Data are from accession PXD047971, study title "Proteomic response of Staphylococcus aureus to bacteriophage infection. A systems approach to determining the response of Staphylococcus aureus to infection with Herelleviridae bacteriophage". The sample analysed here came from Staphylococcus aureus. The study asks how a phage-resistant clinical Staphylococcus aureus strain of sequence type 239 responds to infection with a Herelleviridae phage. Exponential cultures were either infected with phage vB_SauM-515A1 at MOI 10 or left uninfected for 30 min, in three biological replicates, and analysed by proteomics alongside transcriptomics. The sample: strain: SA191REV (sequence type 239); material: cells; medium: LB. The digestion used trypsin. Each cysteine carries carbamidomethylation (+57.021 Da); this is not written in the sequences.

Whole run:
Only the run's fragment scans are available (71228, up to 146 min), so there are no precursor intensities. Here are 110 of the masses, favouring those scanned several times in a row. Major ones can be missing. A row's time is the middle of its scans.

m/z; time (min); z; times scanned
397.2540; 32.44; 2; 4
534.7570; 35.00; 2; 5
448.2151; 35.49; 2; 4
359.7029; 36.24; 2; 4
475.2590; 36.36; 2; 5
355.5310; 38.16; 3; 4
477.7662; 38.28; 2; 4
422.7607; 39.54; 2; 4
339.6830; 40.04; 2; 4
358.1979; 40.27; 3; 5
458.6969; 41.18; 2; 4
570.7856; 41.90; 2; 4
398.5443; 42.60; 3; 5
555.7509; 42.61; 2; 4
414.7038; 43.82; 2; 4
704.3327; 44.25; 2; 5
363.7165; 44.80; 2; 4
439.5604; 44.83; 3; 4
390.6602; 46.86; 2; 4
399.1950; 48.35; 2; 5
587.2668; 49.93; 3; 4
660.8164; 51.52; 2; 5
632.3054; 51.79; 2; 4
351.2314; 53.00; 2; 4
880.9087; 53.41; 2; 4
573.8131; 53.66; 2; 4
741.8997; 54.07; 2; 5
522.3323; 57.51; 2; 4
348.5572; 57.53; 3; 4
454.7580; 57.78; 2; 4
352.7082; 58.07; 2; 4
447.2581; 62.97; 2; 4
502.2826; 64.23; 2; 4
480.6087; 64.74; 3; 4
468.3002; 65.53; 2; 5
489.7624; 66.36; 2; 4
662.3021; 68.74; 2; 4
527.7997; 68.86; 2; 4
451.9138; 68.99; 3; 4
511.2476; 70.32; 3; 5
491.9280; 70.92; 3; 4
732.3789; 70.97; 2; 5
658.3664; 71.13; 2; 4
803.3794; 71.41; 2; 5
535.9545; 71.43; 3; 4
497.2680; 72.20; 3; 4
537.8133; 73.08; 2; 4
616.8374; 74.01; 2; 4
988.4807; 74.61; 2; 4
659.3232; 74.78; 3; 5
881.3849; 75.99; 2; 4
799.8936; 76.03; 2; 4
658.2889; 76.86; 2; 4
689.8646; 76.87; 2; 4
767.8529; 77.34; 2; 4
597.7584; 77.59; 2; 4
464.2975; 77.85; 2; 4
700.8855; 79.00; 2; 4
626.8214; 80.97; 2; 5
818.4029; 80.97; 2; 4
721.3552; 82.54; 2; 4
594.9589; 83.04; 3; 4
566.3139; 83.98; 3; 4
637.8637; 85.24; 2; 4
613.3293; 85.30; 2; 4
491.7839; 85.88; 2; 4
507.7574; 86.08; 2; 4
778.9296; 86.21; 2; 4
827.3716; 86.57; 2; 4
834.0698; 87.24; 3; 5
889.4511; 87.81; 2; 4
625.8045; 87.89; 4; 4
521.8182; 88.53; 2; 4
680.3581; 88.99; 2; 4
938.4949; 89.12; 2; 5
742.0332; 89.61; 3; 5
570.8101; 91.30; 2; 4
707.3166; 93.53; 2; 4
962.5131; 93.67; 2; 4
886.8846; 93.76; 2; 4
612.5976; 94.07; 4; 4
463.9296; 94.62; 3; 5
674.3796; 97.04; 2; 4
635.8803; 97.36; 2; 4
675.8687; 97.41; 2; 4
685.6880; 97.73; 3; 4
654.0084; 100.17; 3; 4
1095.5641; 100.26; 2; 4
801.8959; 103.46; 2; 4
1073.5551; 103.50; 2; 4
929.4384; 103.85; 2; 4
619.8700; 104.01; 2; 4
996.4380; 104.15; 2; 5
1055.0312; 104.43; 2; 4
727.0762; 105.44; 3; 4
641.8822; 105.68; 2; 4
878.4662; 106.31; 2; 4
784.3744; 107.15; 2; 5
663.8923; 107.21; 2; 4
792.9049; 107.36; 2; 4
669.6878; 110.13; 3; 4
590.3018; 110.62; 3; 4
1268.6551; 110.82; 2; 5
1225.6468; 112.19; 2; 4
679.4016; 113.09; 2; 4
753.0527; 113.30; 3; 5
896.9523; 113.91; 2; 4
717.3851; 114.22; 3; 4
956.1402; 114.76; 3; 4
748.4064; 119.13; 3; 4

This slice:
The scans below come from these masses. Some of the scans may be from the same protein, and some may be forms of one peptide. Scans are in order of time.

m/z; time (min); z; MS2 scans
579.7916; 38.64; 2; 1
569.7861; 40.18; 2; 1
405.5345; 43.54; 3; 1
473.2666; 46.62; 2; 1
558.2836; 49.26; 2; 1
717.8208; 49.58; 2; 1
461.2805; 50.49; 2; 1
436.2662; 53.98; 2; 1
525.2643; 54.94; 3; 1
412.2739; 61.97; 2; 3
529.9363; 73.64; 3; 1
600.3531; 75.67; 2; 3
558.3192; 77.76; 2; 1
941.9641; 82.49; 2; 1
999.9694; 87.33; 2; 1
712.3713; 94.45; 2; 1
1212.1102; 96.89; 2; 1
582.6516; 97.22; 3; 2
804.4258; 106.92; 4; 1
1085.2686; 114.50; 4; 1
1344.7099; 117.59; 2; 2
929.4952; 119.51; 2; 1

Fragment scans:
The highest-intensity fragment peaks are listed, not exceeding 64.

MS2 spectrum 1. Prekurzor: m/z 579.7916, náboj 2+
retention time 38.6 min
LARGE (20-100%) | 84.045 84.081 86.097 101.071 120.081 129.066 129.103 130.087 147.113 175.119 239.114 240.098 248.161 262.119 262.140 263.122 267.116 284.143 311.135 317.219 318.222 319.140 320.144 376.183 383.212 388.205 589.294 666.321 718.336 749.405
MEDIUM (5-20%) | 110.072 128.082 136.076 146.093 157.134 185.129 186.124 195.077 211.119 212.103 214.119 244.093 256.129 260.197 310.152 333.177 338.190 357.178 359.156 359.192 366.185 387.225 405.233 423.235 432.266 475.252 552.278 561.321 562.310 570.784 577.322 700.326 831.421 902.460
Match: QQALENVNDK, probability 99%
Fragment matches: 84.045: immonium E-H2O, 84.081: immonium K-NH3, 86.097: immonium L/I, 101.071: a1, 129.103: y1-H2O, 130.087: y1-NH3, 147.113: y1, 239.114: b2-H2O, 240.098: b2-NH3, 262.140: y2, 310.152: b3-H2O, 311.135: b3-NH3, 357.178: internal-LEN, 359.156: y3-NH3, 376.183: y3, 423.235: b4-H2O, 475.252: y4, 552.278: b5-H2O, 570.784: parent-H2O 2+, 589.294: y5, 666.321: b6-H2O, 700.326: y6-H2O, 718.336: y6, 831.421: y7, 902.460: y8

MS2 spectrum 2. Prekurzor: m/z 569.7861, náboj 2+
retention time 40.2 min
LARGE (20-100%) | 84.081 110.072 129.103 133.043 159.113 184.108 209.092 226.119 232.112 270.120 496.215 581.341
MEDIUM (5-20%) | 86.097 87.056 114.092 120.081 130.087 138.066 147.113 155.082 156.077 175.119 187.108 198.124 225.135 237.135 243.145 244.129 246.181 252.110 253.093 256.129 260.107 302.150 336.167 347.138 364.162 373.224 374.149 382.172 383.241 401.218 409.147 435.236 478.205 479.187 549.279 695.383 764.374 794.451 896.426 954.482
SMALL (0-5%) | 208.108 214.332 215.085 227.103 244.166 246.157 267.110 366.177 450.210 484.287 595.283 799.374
Match: NKPGFVPEHN, probability 98%
Fragment matches: 84.081: immonium K-NH3, 87.056: a1, 110.072: immonium H, 120.081: immonium F, 225.135: b2-H2O, 226.119: b2-NH3, 243.145: b2, 252.110: y2-H2O, 253.093: y2-NH3, 270.120: y2, 302.150: internal-PGF, 364.162: internal-PEH, 401.218: internal-PGFV, 478.205: y4-H2O, 479.187: y4-NH3, 496.215: y4, 595.283: y5, 799.374: y7, 896.426: y8

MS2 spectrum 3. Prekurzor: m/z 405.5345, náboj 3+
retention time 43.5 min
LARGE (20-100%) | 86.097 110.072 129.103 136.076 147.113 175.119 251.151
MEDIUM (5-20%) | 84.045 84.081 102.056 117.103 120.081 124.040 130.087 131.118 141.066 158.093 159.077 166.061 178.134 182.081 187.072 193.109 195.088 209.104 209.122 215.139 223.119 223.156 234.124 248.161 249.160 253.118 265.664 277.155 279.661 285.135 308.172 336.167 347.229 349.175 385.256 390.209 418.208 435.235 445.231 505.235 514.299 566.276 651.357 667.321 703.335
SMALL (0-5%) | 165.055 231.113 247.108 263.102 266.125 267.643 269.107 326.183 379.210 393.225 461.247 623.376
Match: VQFHHMPYR, probability 98%
Fragment matches: 84.045: immonium Q-NH3, 110.072: immonium H, 120.081: immonium F, 136.076: immonium Y, 158.093: y1-NH3, 175.119: y1, 418.208: y3-NH3, 435.235: y3, 566.276: y4, 703.335: y5

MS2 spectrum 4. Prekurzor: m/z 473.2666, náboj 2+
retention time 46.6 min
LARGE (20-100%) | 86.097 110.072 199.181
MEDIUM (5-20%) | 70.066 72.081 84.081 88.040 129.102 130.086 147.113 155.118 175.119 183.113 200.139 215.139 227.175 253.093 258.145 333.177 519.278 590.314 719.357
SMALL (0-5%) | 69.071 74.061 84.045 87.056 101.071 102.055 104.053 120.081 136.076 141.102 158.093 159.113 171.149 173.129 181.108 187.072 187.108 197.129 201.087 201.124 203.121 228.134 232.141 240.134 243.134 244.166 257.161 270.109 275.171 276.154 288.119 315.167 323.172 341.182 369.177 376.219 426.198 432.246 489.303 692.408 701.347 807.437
Match: LIEASVGEK, probability 99%
Fragment matches: 72.081: immonium V, 84.045: immonium E-H2O, 84.081: immonium K-NH3, 86.097: immonium L/I, 102.055: immonium E, 129.102: y1-H2O, 130.086: y1-NH3, 147.113: y1, 159.113: internal-SV-CO, 187.072: internal-GE, 187.108: internal-SV, 199.181: a2, 201.087: internal-EA, 215.139: internal-IE-CO, 227.175: b2, 243.134: internal-IE, 258.145: y2-H2O, 270.109: internal-EAS-H2O, 276.154: y2, 288.119: internal-EAS, 315.167: y3-H2O, 333.177: y3, 432.246: y4, 519.278: y5, 590.314: y6, 701.347: y7-H2O, 719.357: y7

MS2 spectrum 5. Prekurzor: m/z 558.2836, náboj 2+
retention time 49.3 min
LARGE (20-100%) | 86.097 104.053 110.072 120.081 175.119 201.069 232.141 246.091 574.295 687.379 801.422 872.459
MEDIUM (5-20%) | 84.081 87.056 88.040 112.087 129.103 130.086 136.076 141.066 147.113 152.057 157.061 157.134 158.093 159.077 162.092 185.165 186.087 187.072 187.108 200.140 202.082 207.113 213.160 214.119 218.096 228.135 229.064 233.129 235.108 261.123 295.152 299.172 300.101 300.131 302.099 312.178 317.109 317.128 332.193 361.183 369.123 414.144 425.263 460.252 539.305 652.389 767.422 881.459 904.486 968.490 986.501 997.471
Match: FSNDLNIHR, probability 99%
Fragment matches: 86.097: immonium L/I, 87.056: immonium N, 88.040: immonium D, 110.072: immonium H, 112.087: immonium R-NH3, 120.081: immonium F, 158.093: y1-NH3, 175.119: y1, 207.113: a2, 235.108: b2, 295.152: y2-NH3, 312.178: y2, 317.109: internal-SND, 425.263: y3, 539.305: y4, 652.389: y5, 767.422: y6, 881.459: y7, 968.490: y8

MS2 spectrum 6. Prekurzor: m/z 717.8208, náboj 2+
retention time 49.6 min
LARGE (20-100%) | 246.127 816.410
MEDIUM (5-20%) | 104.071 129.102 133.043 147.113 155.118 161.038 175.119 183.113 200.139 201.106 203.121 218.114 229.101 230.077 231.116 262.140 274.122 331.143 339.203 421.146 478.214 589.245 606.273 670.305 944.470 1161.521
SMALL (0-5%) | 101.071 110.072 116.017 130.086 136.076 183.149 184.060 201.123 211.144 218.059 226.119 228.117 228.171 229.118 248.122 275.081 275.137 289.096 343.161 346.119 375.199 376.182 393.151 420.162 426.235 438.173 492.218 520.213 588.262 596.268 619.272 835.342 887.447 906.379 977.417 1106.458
Match: CIGCGAPLQSEDK, probability 99%
Fragment matches: 101.071: immonium Q, 129.102: y1-H2O, 130.086: y1-NH3, 133.043: a1, 147.113: y1, 183.149: internal-PL-CO, 211.144: internal-PL, 218.059: internal-GC, 226.119: internal-GAP, 246.127: a2, 262.140: y2, 274.122: b2, 275.081: internal-GCG, 289.096: internal-CGA, 331.143: b3, 339.203: internal-PLQ, 346.119: internal-GCGA, 426.235: internal-PLQS, 478.214: y4, 588.262: y5-H2O, 589.245: y5-NH3, 606.273: y5, 670.305: internal-PLQSED, 816.410: y7, 887.447: y8, 944.470: y9, 1161.521: y11

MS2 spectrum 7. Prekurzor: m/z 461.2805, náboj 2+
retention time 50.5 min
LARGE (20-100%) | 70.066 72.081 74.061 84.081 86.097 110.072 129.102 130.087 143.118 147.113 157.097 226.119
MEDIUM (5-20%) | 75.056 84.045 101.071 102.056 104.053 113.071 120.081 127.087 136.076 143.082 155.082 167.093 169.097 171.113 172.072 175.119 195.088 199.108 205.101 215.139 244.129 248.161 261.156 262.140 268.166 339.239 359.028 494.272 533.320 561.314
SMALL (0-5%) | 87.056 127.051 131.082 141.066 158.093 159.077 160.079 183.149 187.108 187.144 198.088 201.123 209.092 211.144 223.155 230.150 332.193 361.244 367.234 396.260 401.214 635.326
Match: HGPLGVLTK, probability 95%
Fragment matches: 70.066: immonium P, 72.081: immonium V, 74.061: immonium T, 84.081: immonium K-NH3, 86.097: immonium L/I, 110.072: immonium H, 127.087: internal-GP-CO, 129.102: y1-H2O, 130.087: y1-NH3, 143.118: internal-LG-CO, 147.113: y1, 155.082: internal-GP, 157.097: internal-GV, 167.093: a2, 171.113: internal-LG, 183.149: internal-PL-CO, 187.144: internal-LT-CO, 195.088: b2, 211.144: internal-PL, 215.139: internal-LT, 230.150: y2-H2O, 248.161: y2, 268.166: internal-GPL, 361.244: y3, 367.234: internal-PLGV, 533.320: a6, 561.314: b6

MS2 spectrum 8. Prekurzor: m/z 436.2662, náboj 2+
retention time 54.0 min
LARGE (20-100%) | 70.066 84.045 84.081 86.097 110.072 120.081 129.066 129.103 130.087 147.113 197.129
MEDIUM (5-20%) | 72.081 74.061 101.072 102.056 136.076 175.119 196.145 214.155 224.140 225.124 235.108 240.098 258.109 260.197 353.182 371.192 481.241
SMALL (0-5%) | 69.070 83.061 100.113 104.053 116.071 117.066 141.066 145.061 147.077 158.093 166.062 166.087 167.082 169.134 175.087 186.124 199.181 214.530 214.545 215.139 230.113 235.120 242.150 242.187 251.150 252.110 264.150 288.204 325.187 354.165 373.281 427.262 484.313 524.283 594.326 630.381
Match: QIEQIIK, probability 98%
Fragment matches: 84.045: immonium E-H2O, 84.081: immonium K-NH3, 86.097: immonium L/I, 101.072: a1, 102.056: immonium E, 129.103: y1-H2O, 130.087: y1-NH3, 147.113: y1, 214.155: a2, 224.140: b2-H2O, 225.124: b2-NH3, 242.150: b2, 242.187: y2-H2O, 260.197: y2, 353.182: b3-H2O, 354.165: b3-NH3, 371.192: b3, 373.281: y3, 427.262: parent-H2O 2+, 481.241: b4-H2O, 484.313: y4-NH3, 594.326: b5-H2O, 630.381: y5

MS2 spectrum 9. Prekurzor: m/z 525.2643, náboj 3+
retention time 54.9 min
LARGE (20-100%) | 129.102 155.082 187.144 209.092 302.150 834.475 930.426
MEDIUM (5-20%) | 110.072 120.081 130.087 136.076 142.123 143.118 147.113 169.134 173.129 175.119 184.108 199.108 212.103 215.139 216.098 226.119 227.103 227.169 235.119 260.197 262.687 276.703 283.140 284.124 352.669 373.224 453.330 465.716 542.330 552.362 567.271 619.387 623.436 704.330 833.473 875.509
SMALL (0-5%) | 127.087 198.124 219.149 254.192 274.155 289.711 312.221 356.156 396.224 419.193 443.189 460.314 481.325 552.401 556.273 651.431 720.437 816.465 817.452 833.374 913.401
Match: NKPGFVPEHNMFR isolated at M+1, probability 90%
Fragment matches: 110.072: immonium H, 120.081: immonium F, 175.119: y1, 226.119: b2-NH3, 352.669: y5 2+, 465.716: y7 2+, 567.271: y4, 704.330: y5, 833.374: y6, 913.401: y7-NH3, 930.426: y7

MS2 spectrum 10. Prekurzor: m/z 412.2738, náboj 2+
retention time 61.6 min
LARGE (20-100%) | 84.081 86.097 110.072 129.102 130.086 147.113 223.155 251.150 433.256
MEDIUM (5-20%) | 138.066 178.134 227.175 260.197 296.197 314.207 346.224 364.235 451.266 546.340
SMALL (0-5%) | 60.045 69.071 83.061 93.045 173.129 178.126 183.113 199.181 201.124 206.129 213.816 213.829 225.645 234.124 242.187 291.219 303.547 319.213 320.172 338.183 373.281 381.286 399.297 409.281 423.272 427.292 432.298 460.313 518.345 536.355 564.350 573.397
Match: not identified

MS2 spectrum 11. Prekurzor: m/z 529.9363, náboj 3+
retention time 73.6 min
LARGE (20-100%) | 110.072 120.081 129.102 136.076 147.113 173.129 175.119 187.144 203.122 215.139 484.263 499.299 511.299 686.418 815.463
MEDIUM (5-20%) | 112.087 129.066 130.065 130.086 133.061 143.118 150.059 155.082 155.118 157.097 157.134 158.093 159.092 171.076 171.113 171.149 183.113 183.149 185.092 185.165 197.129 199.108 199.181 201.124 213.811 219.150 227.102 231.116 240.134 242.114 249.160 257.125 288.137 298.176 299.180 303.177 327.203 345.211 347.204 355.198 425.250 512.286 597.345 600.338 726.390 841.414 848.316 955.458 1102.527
Match: GVMVVFNDEIHTAR, probability 99%
Fragment matches: 110.072: immonium H, 112.087: immonium R-NH3, 120.081: immonium F, 129.102: a2, 157.097: b2, 158.093: y1-NH3, 175.119: y1, 288.137: b3, 299.180: y5 2+, 347.204: y3, 484.263: y4, 597.345: y5, 726.390: y6, 841.414: y7, 955.458: y8, 1102.527: y9

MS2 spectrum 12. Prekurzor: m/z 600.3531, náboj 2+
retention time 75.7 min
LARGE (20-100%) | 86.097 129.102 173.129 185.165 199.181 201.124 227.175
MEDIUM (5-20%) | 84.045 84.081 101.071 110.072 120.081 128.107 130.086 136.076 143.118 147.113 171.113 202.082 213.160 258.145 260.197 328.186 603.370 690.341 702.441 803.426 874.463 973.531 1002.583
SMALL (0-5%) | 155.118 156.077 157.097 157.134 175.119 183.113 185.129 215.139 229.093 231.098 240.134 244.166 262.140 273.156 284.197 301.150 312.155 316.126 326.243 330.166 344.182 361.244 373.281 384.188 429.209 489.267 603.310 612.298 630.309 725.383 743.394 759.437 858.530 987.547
Match: LLVALSNNLDK, probability 99%
Fragment matches: 84.081: immonium K-NH3, 86.097: immonium L/I, 129.102: y1-H2O, 130.086: y1-NH3, 147.113: y1, 199.181: a2, 227.175: b2, 262.140: y2, 284.197: internal-LVA, 316.126: internal-SNN, 326.243: b3, 429.209: internal-LSNN, 489.267: y4, 603.310: y5, 690.341: y6, 803.426: y7, 874.463: y8, 973.531: y9

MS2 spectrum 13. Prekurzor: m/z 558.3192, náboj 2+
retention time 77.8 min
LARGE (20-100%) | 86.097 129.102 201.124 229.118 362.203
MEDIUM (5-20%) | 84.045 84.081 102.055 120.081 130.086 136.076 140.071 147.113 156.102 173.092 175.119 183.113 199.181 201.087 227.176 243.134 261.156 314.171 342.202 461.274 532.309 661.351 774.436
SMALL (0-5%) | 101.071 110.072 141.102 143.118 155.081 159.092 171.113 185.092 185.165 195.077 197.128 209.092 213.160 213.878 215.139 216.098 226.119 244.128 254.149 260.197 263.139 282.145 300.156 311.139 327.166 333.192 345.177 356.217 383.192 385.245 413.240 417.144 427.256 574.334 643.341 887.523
Match: DIILEAVTNK, probability 99%
Fragment matches: 84.045: immonium E-H2O, 84.081: immonium K-NH3, 86.097: immonium L/I, 102.055: immonium E, 129.102: y1-H2O, 130.086: y1-NH3, 143.118: internal-AV-CO, 147.113: y1, 171.113: internal-AV, 173.092: internal-EA-CO, 199.181: internal-II-CO, 201.087: internal-EA, 201.124: a2, 215.139: internal-LE-CO, 216.098: internal-TN, 227.176: internal-II, 229.118: b2, 243.134: internal-LE, 244.128: y2-NH3, 261.156: y2, 282.145: internal-EAV-H2O, 300.156: internal-EAV, 314.171: internal-LEA, 342.202: b3, 345.177: y3-NH3, 356.217: internal-ILE, 362.203: y3, 413.240: internal-LEAV, 427.256: internal-ILEA, 461.274: y4, 532.309: y5, 643.341: y6-H2O, 661.351: y6, 774.436: y7, 887.523: y8

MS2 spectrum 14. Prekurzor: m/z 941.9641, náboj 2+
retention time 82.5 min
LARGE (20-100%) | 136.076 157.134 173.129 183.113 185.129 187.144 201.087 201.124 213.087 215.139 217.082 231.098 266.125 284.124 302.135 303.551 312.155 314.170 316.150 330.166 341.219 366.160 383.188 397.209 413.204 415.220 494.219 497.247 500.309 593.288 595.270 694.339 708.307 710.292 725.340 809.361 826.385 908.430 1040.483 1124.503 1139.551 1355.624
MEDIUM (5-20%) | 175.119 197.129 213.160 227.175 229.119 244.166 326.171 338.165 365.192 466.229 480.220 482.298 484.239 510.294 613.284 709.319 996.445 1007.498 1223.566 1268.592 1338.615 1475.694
Match: LAETLSEVVDTPMHQVN, probability 98%
Fragment matches: 157.134: a2, 185.129: b2, 284.124: internal-AET-H2O, 302.135: internal-AET, 312.155: internal-LSE-H2O, 314.170: b3, 316.150: internal-SEV, 330.166: internal-LSE, 365.192: internal-HQV, 366.160: internal-PMH, 397.209: b4-H2O, 413.204: internal-VDTP, 415.220: b4, 480.220: y4-NH3, 494.219: internal-PMHQ, 497.247: y4, 510.294: b5-H2O, 593.288: internal-PMHQV, 708.307: y6-NH3, 725.340: y6, 809.361: y7-NH3, 826.385: y7, 1040.483: y9, 1139.551: y10, 1268.592: y11, 1355.624: y12

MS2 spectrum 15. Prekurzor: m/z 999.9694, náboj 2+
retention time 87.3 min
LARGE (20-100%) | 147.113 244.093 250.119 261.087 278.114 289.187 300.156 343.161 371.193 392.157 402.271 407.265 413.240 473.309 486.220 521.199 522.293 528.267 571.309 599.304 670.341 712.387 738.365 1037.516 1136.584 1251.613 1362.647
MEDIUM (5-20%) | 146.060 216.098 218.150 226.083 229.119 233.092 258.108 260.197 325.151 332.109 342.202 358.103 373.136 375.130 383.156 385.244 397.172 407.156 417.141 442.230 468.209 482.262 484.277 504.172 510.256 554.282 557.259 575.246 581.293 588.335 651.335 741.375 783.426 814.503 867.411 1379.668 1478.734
Match: NYNEVQDVGLESEDFLK, probability 99%
Fragment matches: 147.113: y1, 250.119: a2, 260.197: y2, 261.087: b2-NH3, 278.114: b2, 300.156: internal-GLE, 325.151: internal-NEV-H2O, 332.109: internal-SED, 343.161: internal-NEV, 375.130: b3-NH3, 392.157: b3, 407.156: internal-YNE, 407.265: y3, 442.230: internal-VQDV, 504.172: b4-NH3, 510.256: y9-H2O 2+, 521.199: b4, 522.293: y4, 651.335: y5, 738.365: y6, 867.411: y7, 1037.516: y9, 1136.584: y10, 1251.613: y11, 1362.647: y12-NH3, 1379.668: y12, 1478.734: y13

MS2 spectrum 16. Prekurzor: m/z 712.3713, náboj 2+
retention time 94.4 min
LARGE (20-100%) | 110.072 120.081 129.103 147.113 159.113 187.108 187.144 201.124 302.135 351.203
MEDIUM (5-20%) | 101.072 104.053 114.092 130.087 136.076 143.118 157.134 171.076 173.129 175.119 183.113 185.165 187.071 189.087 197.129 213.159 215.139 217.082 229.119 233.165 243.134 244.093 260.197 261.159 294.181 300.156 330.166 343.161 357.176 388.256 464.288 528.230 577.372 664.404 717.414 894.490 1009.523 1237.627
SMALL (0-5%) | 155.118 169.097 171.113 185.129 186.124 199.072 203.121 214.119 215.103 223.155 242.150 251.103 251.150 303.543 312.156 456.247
Match: SVDLDTESLLGFK, probability 99%
Fragment matches: 120.081: immonium F, 129.103: y1-H2O, 130.087: y1-NH3, 143.118: internal-LG-CO, 147.113: y1, 159.113: a2, 169.097: b2-H2O, 171.113: internal-LG, 173.129: internal-SL-CO, 183.113: internal-SL-H2O, 187.108: b2, 189.087: internal-DT-CO, 199.072: internal-DT-H2O, 201.124: internal-SL, 215.103: internal-VD, 217.082: internal-DT, 229.119: internal-DL, 294.181: y2, 302.135: b3, 312.156: internal-LDT-H2O, 330.166: internal-LDT, 351.203: y3, 464.288: y4, 577.372: y5, 664.404: y6, 894.490: y8, 1009.523: y9, 1237.627: y11

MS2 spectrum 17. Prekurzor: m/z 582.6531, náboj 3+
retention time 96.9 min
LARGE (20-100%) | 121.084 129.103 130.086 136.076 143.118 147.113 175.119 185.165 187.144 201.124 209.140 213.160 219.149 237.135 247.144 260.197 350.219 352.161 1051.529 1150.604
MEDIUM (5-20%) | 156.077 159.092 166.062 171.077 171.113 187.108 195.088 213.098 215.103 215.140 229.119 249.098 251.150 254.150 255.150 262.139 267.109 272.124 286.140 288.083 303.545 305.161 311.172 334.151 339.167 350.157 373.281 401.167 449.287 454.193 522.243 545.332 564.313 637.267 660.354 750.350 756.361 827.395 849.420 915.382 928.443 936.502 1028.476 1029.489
Match: FVVIHVDYIDGDILK, probability 99%
Fragment matches: 129.103: y1-H2O, 130.086: y1-NH3, 136.076: immonium Y, 147.113: y1, 187.144: y3 2+, 219.149: a2, 247.144: b2, 260.197: y2, 286.140: internal-IDG, 288.083: internal-DGD, 350.219: internal-VIH, 352.161: internal-HVD, 373.281: y3, 401.167: internal-IDGD, 449.287: internal-VVIH, 545.332: y5, 660.354: y6, 936.502: y8, 1051.529: y9, 1150.604: y10

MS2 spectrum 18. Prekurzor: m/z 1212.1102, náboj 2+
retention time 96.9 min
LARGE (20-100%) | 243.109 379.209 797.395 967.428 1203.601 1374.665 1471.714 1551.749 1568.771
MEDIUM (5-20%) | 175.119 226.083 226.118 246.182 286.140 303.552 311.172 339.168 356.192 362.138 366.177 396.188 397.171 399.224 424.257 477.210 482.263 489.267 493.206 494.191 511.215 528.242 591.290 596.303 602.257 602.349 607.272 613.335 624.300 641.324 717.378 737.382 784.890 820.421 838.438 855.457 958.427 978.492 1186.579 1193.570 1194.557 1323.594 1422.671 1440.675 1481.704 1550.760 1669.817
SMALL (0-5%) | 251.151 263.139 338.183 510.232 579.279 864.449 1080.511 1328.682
Match: NQLGDLLTPPGNPQNFDLNEVK, probability 99%
Fragment matches: 226.083: b2-NH3, 226.118: internal-PQ, 243.109: b2, 246.182: y2, 286.140: internal-LGD, 338.183: b3-H2O, 339.168: b3-NH3, 356.192: b3, 366.177: internal-PPGN, 396.188: b4-NH3, 399.224: internal-LGDL, 489.267: y4, 510.232: b5-H2O, 511.215: b5-NH3, 528.242: b5, 591.290: internal-PPGNPQ, 602.257: internal-PQNFD, 602.349: y5, 613.335: a6, 624.300: b6-NH3, 641.324: b6, 717.378: y6, 737.382: b7-NH3, 784.890: y14 2+, 838.438: b8-NH3, 855.457: b8, 864.449: y7, 978.492: y8, 1186.579: y10-NH3, 1203.601: y10, 1374.665: y12, 1471.714: y13, 1550.760: y14-H2O, 1551.749: y14-NH3, 1568.771: y14, 1669.817: y15

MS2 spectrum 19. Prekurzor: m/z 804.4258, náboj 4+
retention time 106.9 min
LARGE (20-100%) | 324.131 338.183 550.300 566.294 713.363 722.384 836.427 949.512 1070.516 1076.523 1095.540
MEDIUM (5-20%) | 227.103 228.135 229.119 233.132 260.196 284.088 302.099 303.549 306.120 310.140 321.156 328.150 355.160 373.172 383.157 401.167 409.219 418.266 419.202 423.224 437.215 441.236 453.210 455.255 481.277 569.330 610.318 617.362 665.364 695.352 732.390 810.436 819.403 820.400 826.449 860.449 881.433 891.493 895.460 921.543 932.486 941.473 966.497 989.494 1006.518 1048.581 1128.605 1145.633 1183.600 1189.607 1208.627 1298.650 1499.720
Match: EGHILYIDEINMAKPETLPVLNGVLDYR isolated at M+2, probability 98%
Fragment matches: 227.103: internal-PE, 228.135: internal-IN, 229.119: internal-ID, 306.120: b3-H2O, 310.140: internal-PET-H2O, 321.156: y2-NH3, 324.131: b3, 328.150: internal-PET, 338.183: y2, 409.219: a4, 419.202: b4-H2O, 437.215: b4, 441.236: internal-PETL, 453.210: y3, 481.277: internal-PVLNG, 550.300: b5, 566.294: y4, 665.364: y5, 695.352: b6-H2O, 713.363: b6, 722.384: y6, 819.403: y7-NH3, 820.400: y7-NH3 isotope, 826.449: b7, 836.427: y7, 932.486: y8-NH3, 941.473: b8, 949.512: y8, 1048.581: y9, 1070.516: b9, 1128.605: y10-NH3, 1145.633: y10, 1183.600: b10, 1499.720: b13

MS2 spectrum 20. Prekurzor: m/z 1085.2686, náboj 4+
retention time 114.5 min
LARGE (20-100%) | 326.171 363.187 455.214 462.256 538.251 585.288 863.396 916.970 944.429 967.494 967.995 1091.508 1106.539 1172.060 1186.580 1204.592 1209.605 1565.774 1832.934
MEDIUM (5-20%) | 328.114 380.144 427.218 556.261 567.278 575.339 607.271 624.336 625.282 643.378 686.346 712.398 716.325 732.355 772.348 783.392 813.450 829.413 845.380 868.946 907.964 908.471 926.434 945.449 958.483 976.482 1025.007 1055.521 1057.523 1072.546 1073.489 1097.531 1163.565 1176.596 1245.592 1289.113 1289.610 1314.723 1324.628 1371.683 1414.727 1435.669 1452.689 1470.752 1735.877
Match: FPGTTLDMIDIPLDESSFM[Oxidation]YDTPGIIQDHQMTHLVSEK, probability 60%; alternatively FPGTTLDMIDIP[Oxidation]LDESSFMYDTPGIIQDHQMTHLVSEK, probability 30%
Fragment matches (first sequence): 326.171: internal-DIP, 363.187: y3, 380.144: internal-YDT, 455.214: internal-PLDE, 462.256: y4, 575.339: y5, 585.288: internal-PGTTLD, 624.336: internal-PGIIQD, 712.398: y6, 732.355: b7, 783.392: y13 2+, 813.450: y7, 845.380: b8-H2O, 863.396: b8, 907.964: y16-H2O 2+, 908.471: y16-H2O 2+ isotope, 916.970: y16 2+, 967.494: y17 2+, 967.995: y17 2+ isotope, 976.482: b9, 1025.007: y18 2+, 1055.521: y9-NH3, 1072.546: y9, 1073.489: b10-H2O, 1091.508: b10, 1097.531: y19-H2O 2+, 1106.539: y19 2+, 1176.596: a11, 1186.580: b11-H2O, 1204.592: b11, 1209.605: y10, 1324.628: y11, 1414.727: b13, 1435.669: y12-NH3, 1452.689: y12, 1565.774: y13, 1735.877: y15, 1832.934: y16

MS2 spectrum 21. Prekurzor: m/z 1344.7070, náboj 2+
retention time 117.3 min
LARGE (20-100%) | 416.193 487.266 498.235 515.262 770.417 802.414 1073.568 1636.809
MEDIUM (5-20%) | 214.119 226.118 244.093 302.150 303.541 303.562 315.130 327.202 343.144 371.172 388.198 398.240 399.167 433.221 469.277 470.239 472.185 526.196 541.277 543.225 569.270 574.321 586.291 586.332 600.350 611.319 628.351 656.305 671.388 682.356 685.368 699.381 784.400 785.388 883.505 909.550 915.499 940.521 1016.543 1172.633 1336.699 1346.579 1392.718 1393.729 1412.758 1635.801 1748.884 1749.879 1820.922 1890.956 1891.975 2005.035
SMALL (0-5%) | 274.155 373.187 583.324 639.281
Match: AVPGFNVIAAINEGYVGTLPMNEALK, probability 90%
Fragment matches: 302.150: internal-PGF, 315.130: internal-NEA, 327.202: internal-NVI, 343.144: internal-PMN, 398.240: internal-NVIA, 416.193: internal-PGFN, 472.185: internal-PMNE, 515.262: internal-PGFNV, 543.225: internal-PMNEA, 569.270: b6-NH3, 574.321: y5, 586.291: b6, 656.305: internal-PMNEAL, 685.368: b7, 784.400: y7-H2O, 785.388: y7-NH3, 802.414: y7, 915.499: y8, 940.521: b10, 1016.543: y9, 1073.568: y10, 1172.633: y11, 1336.699: b14-NH3, 1392.718: y13, 1393.729: y13 isotope, 1635.801: y15, 1748.884: y16, 1749.879: y16 isotope, 1890.956: y18

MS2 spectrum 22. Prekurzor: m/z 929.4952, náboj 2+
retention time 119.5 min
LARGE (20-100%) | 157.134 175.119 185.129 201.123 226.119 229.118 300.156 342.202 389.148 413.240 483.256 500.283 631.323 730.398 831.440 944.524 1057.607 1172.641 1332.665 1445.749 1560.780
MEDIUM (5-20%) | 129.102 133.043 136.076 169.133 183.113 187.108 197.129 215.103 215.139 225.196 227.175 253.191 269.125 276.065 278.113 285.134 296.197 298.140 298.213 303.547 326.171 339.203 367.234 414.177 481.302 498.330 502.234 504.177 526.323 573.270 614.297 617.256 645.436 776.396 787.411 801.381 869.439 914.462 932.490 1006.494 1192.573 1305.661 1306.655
Match: ALLDLCDLITVMPVER, probability 99%
Fragment matches: 133.043: immonium C(cam), 157.134: a2, 169.133: internal-PV-CO, 175.119: y1, 183.113: internal-TV-H2O, 185.129: b2, 197.129: internal-PV, 201.123: internal-TV, 215.139: internal-IT, 227.175: internal-LL, 229.118: internal-LD, 276.065: internal-CD, 298.213: b3, 326.171: internal-PVE, 342.202: internal-LLD, 389.148: internal-DLC, 413.240: b4, 483.256: y4-NH3, 498.330: a5, 500.283: y4, 502.234: internal-LDLC, 504.177: internal-DLCD, 526.323: b5, 614.297: y5-NH3, 631.323: y5, 730.398: y6, 801.381: b7, 831.440: y7, 914.462: b8, 944.524: y8, 1057.607: y9, 1172.641: y10, 1332.665: y11, 1445.749: y12, 1560.780: y13

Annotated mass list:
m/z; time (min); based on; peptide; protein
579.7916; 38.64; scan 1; QQALENVNDK; asparaginase (A0A641ABJ4)
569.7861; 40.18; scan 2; NKPGFVPEHN; yqeH
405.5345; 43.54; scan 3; VQFHHMPYR; asparaginase (A0A641ABJ4)
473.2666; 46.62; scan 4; LIEASVGEK; yqeH
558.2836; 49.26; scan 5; FSNDLNIHR; yqeH
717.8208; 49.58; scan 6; CIGCGAPLQSEDK; yqeH
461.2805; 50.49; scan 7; HGPLGVLTK; asparaginase (A0A641ABJ4)
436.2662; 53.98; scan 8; QIEQIIK; SAV1409
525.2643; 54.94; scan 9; NKPGFVPEHNMFR isolated at M+1; yqeH
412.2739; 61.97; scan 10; unlabelled; -
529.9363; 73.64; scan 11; GVMVVFNDEIHTAR; asparaginase (A0A641ABJ4)
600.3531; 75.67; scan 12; LLVALSNNLDK; asparaginase (A0A641ABJ4)
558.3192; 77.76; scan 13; DIILEAVTNK; asparaginase (A0A641ABJ4)
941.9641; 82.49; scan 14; LAETLSEVVDTPMHQVN; SAV1409
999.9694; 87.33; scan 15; NYNEVQDVGLESEDFLK; yqeH
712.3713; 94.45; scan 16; SVDLDTESLLGFK; SAV1409
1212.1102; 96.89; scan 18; NQLGDLLTPPGNPQNFDLNEVK; yqeH
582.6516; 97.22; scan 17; FVVIHVDYIDGDILK; SAV1409
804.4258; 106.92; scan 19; EGHILYIDEINMAKPETLPVLNGVLDYR isolated at M+2; SAV1409
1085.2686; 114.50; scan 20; FPGTTLDMIDIPLDESSFM[Oxidation]YDTPGIIQDHQMTHLVSEK (site uncertain); yqeH
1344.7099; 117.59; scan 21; AVPGFNVIAAINEGYVGTLPMNEALK; SAV1409
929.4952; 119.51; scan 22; ALLDLCDLITVMPVER; SAV1409

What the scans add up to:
- Scans 1, 3, 7, 11, 12 and 13: 6 peptides of asparaginase (D7S40_03125, A0A641ABJ4). These scans cover residues 67-76, 143-156, 174-182, 185-203 and 303-313 of its 322 residues.
- Scans 2, 4, 5, 6, 9, 15, 18 and 20: 8 peptides of GTP-binding protein YqeH, possibly involved in replication initiation (yqeH, A0AAN1ZMR5). These scans cover residues 7-32, 45-61, 180-188, 196-233, 279-287 and 299-320 of its 366 residues.
- Scans 8, 14, 16, 17, 19, 21 and 22: 7 peptides of Uncharacterized protein SAV1409 (SAV1409, Q99U78). These scans cover residues 40-56, 58-70, 95-122, 136-161, 164-178, 192-198 and 221-236 of its 263 residues.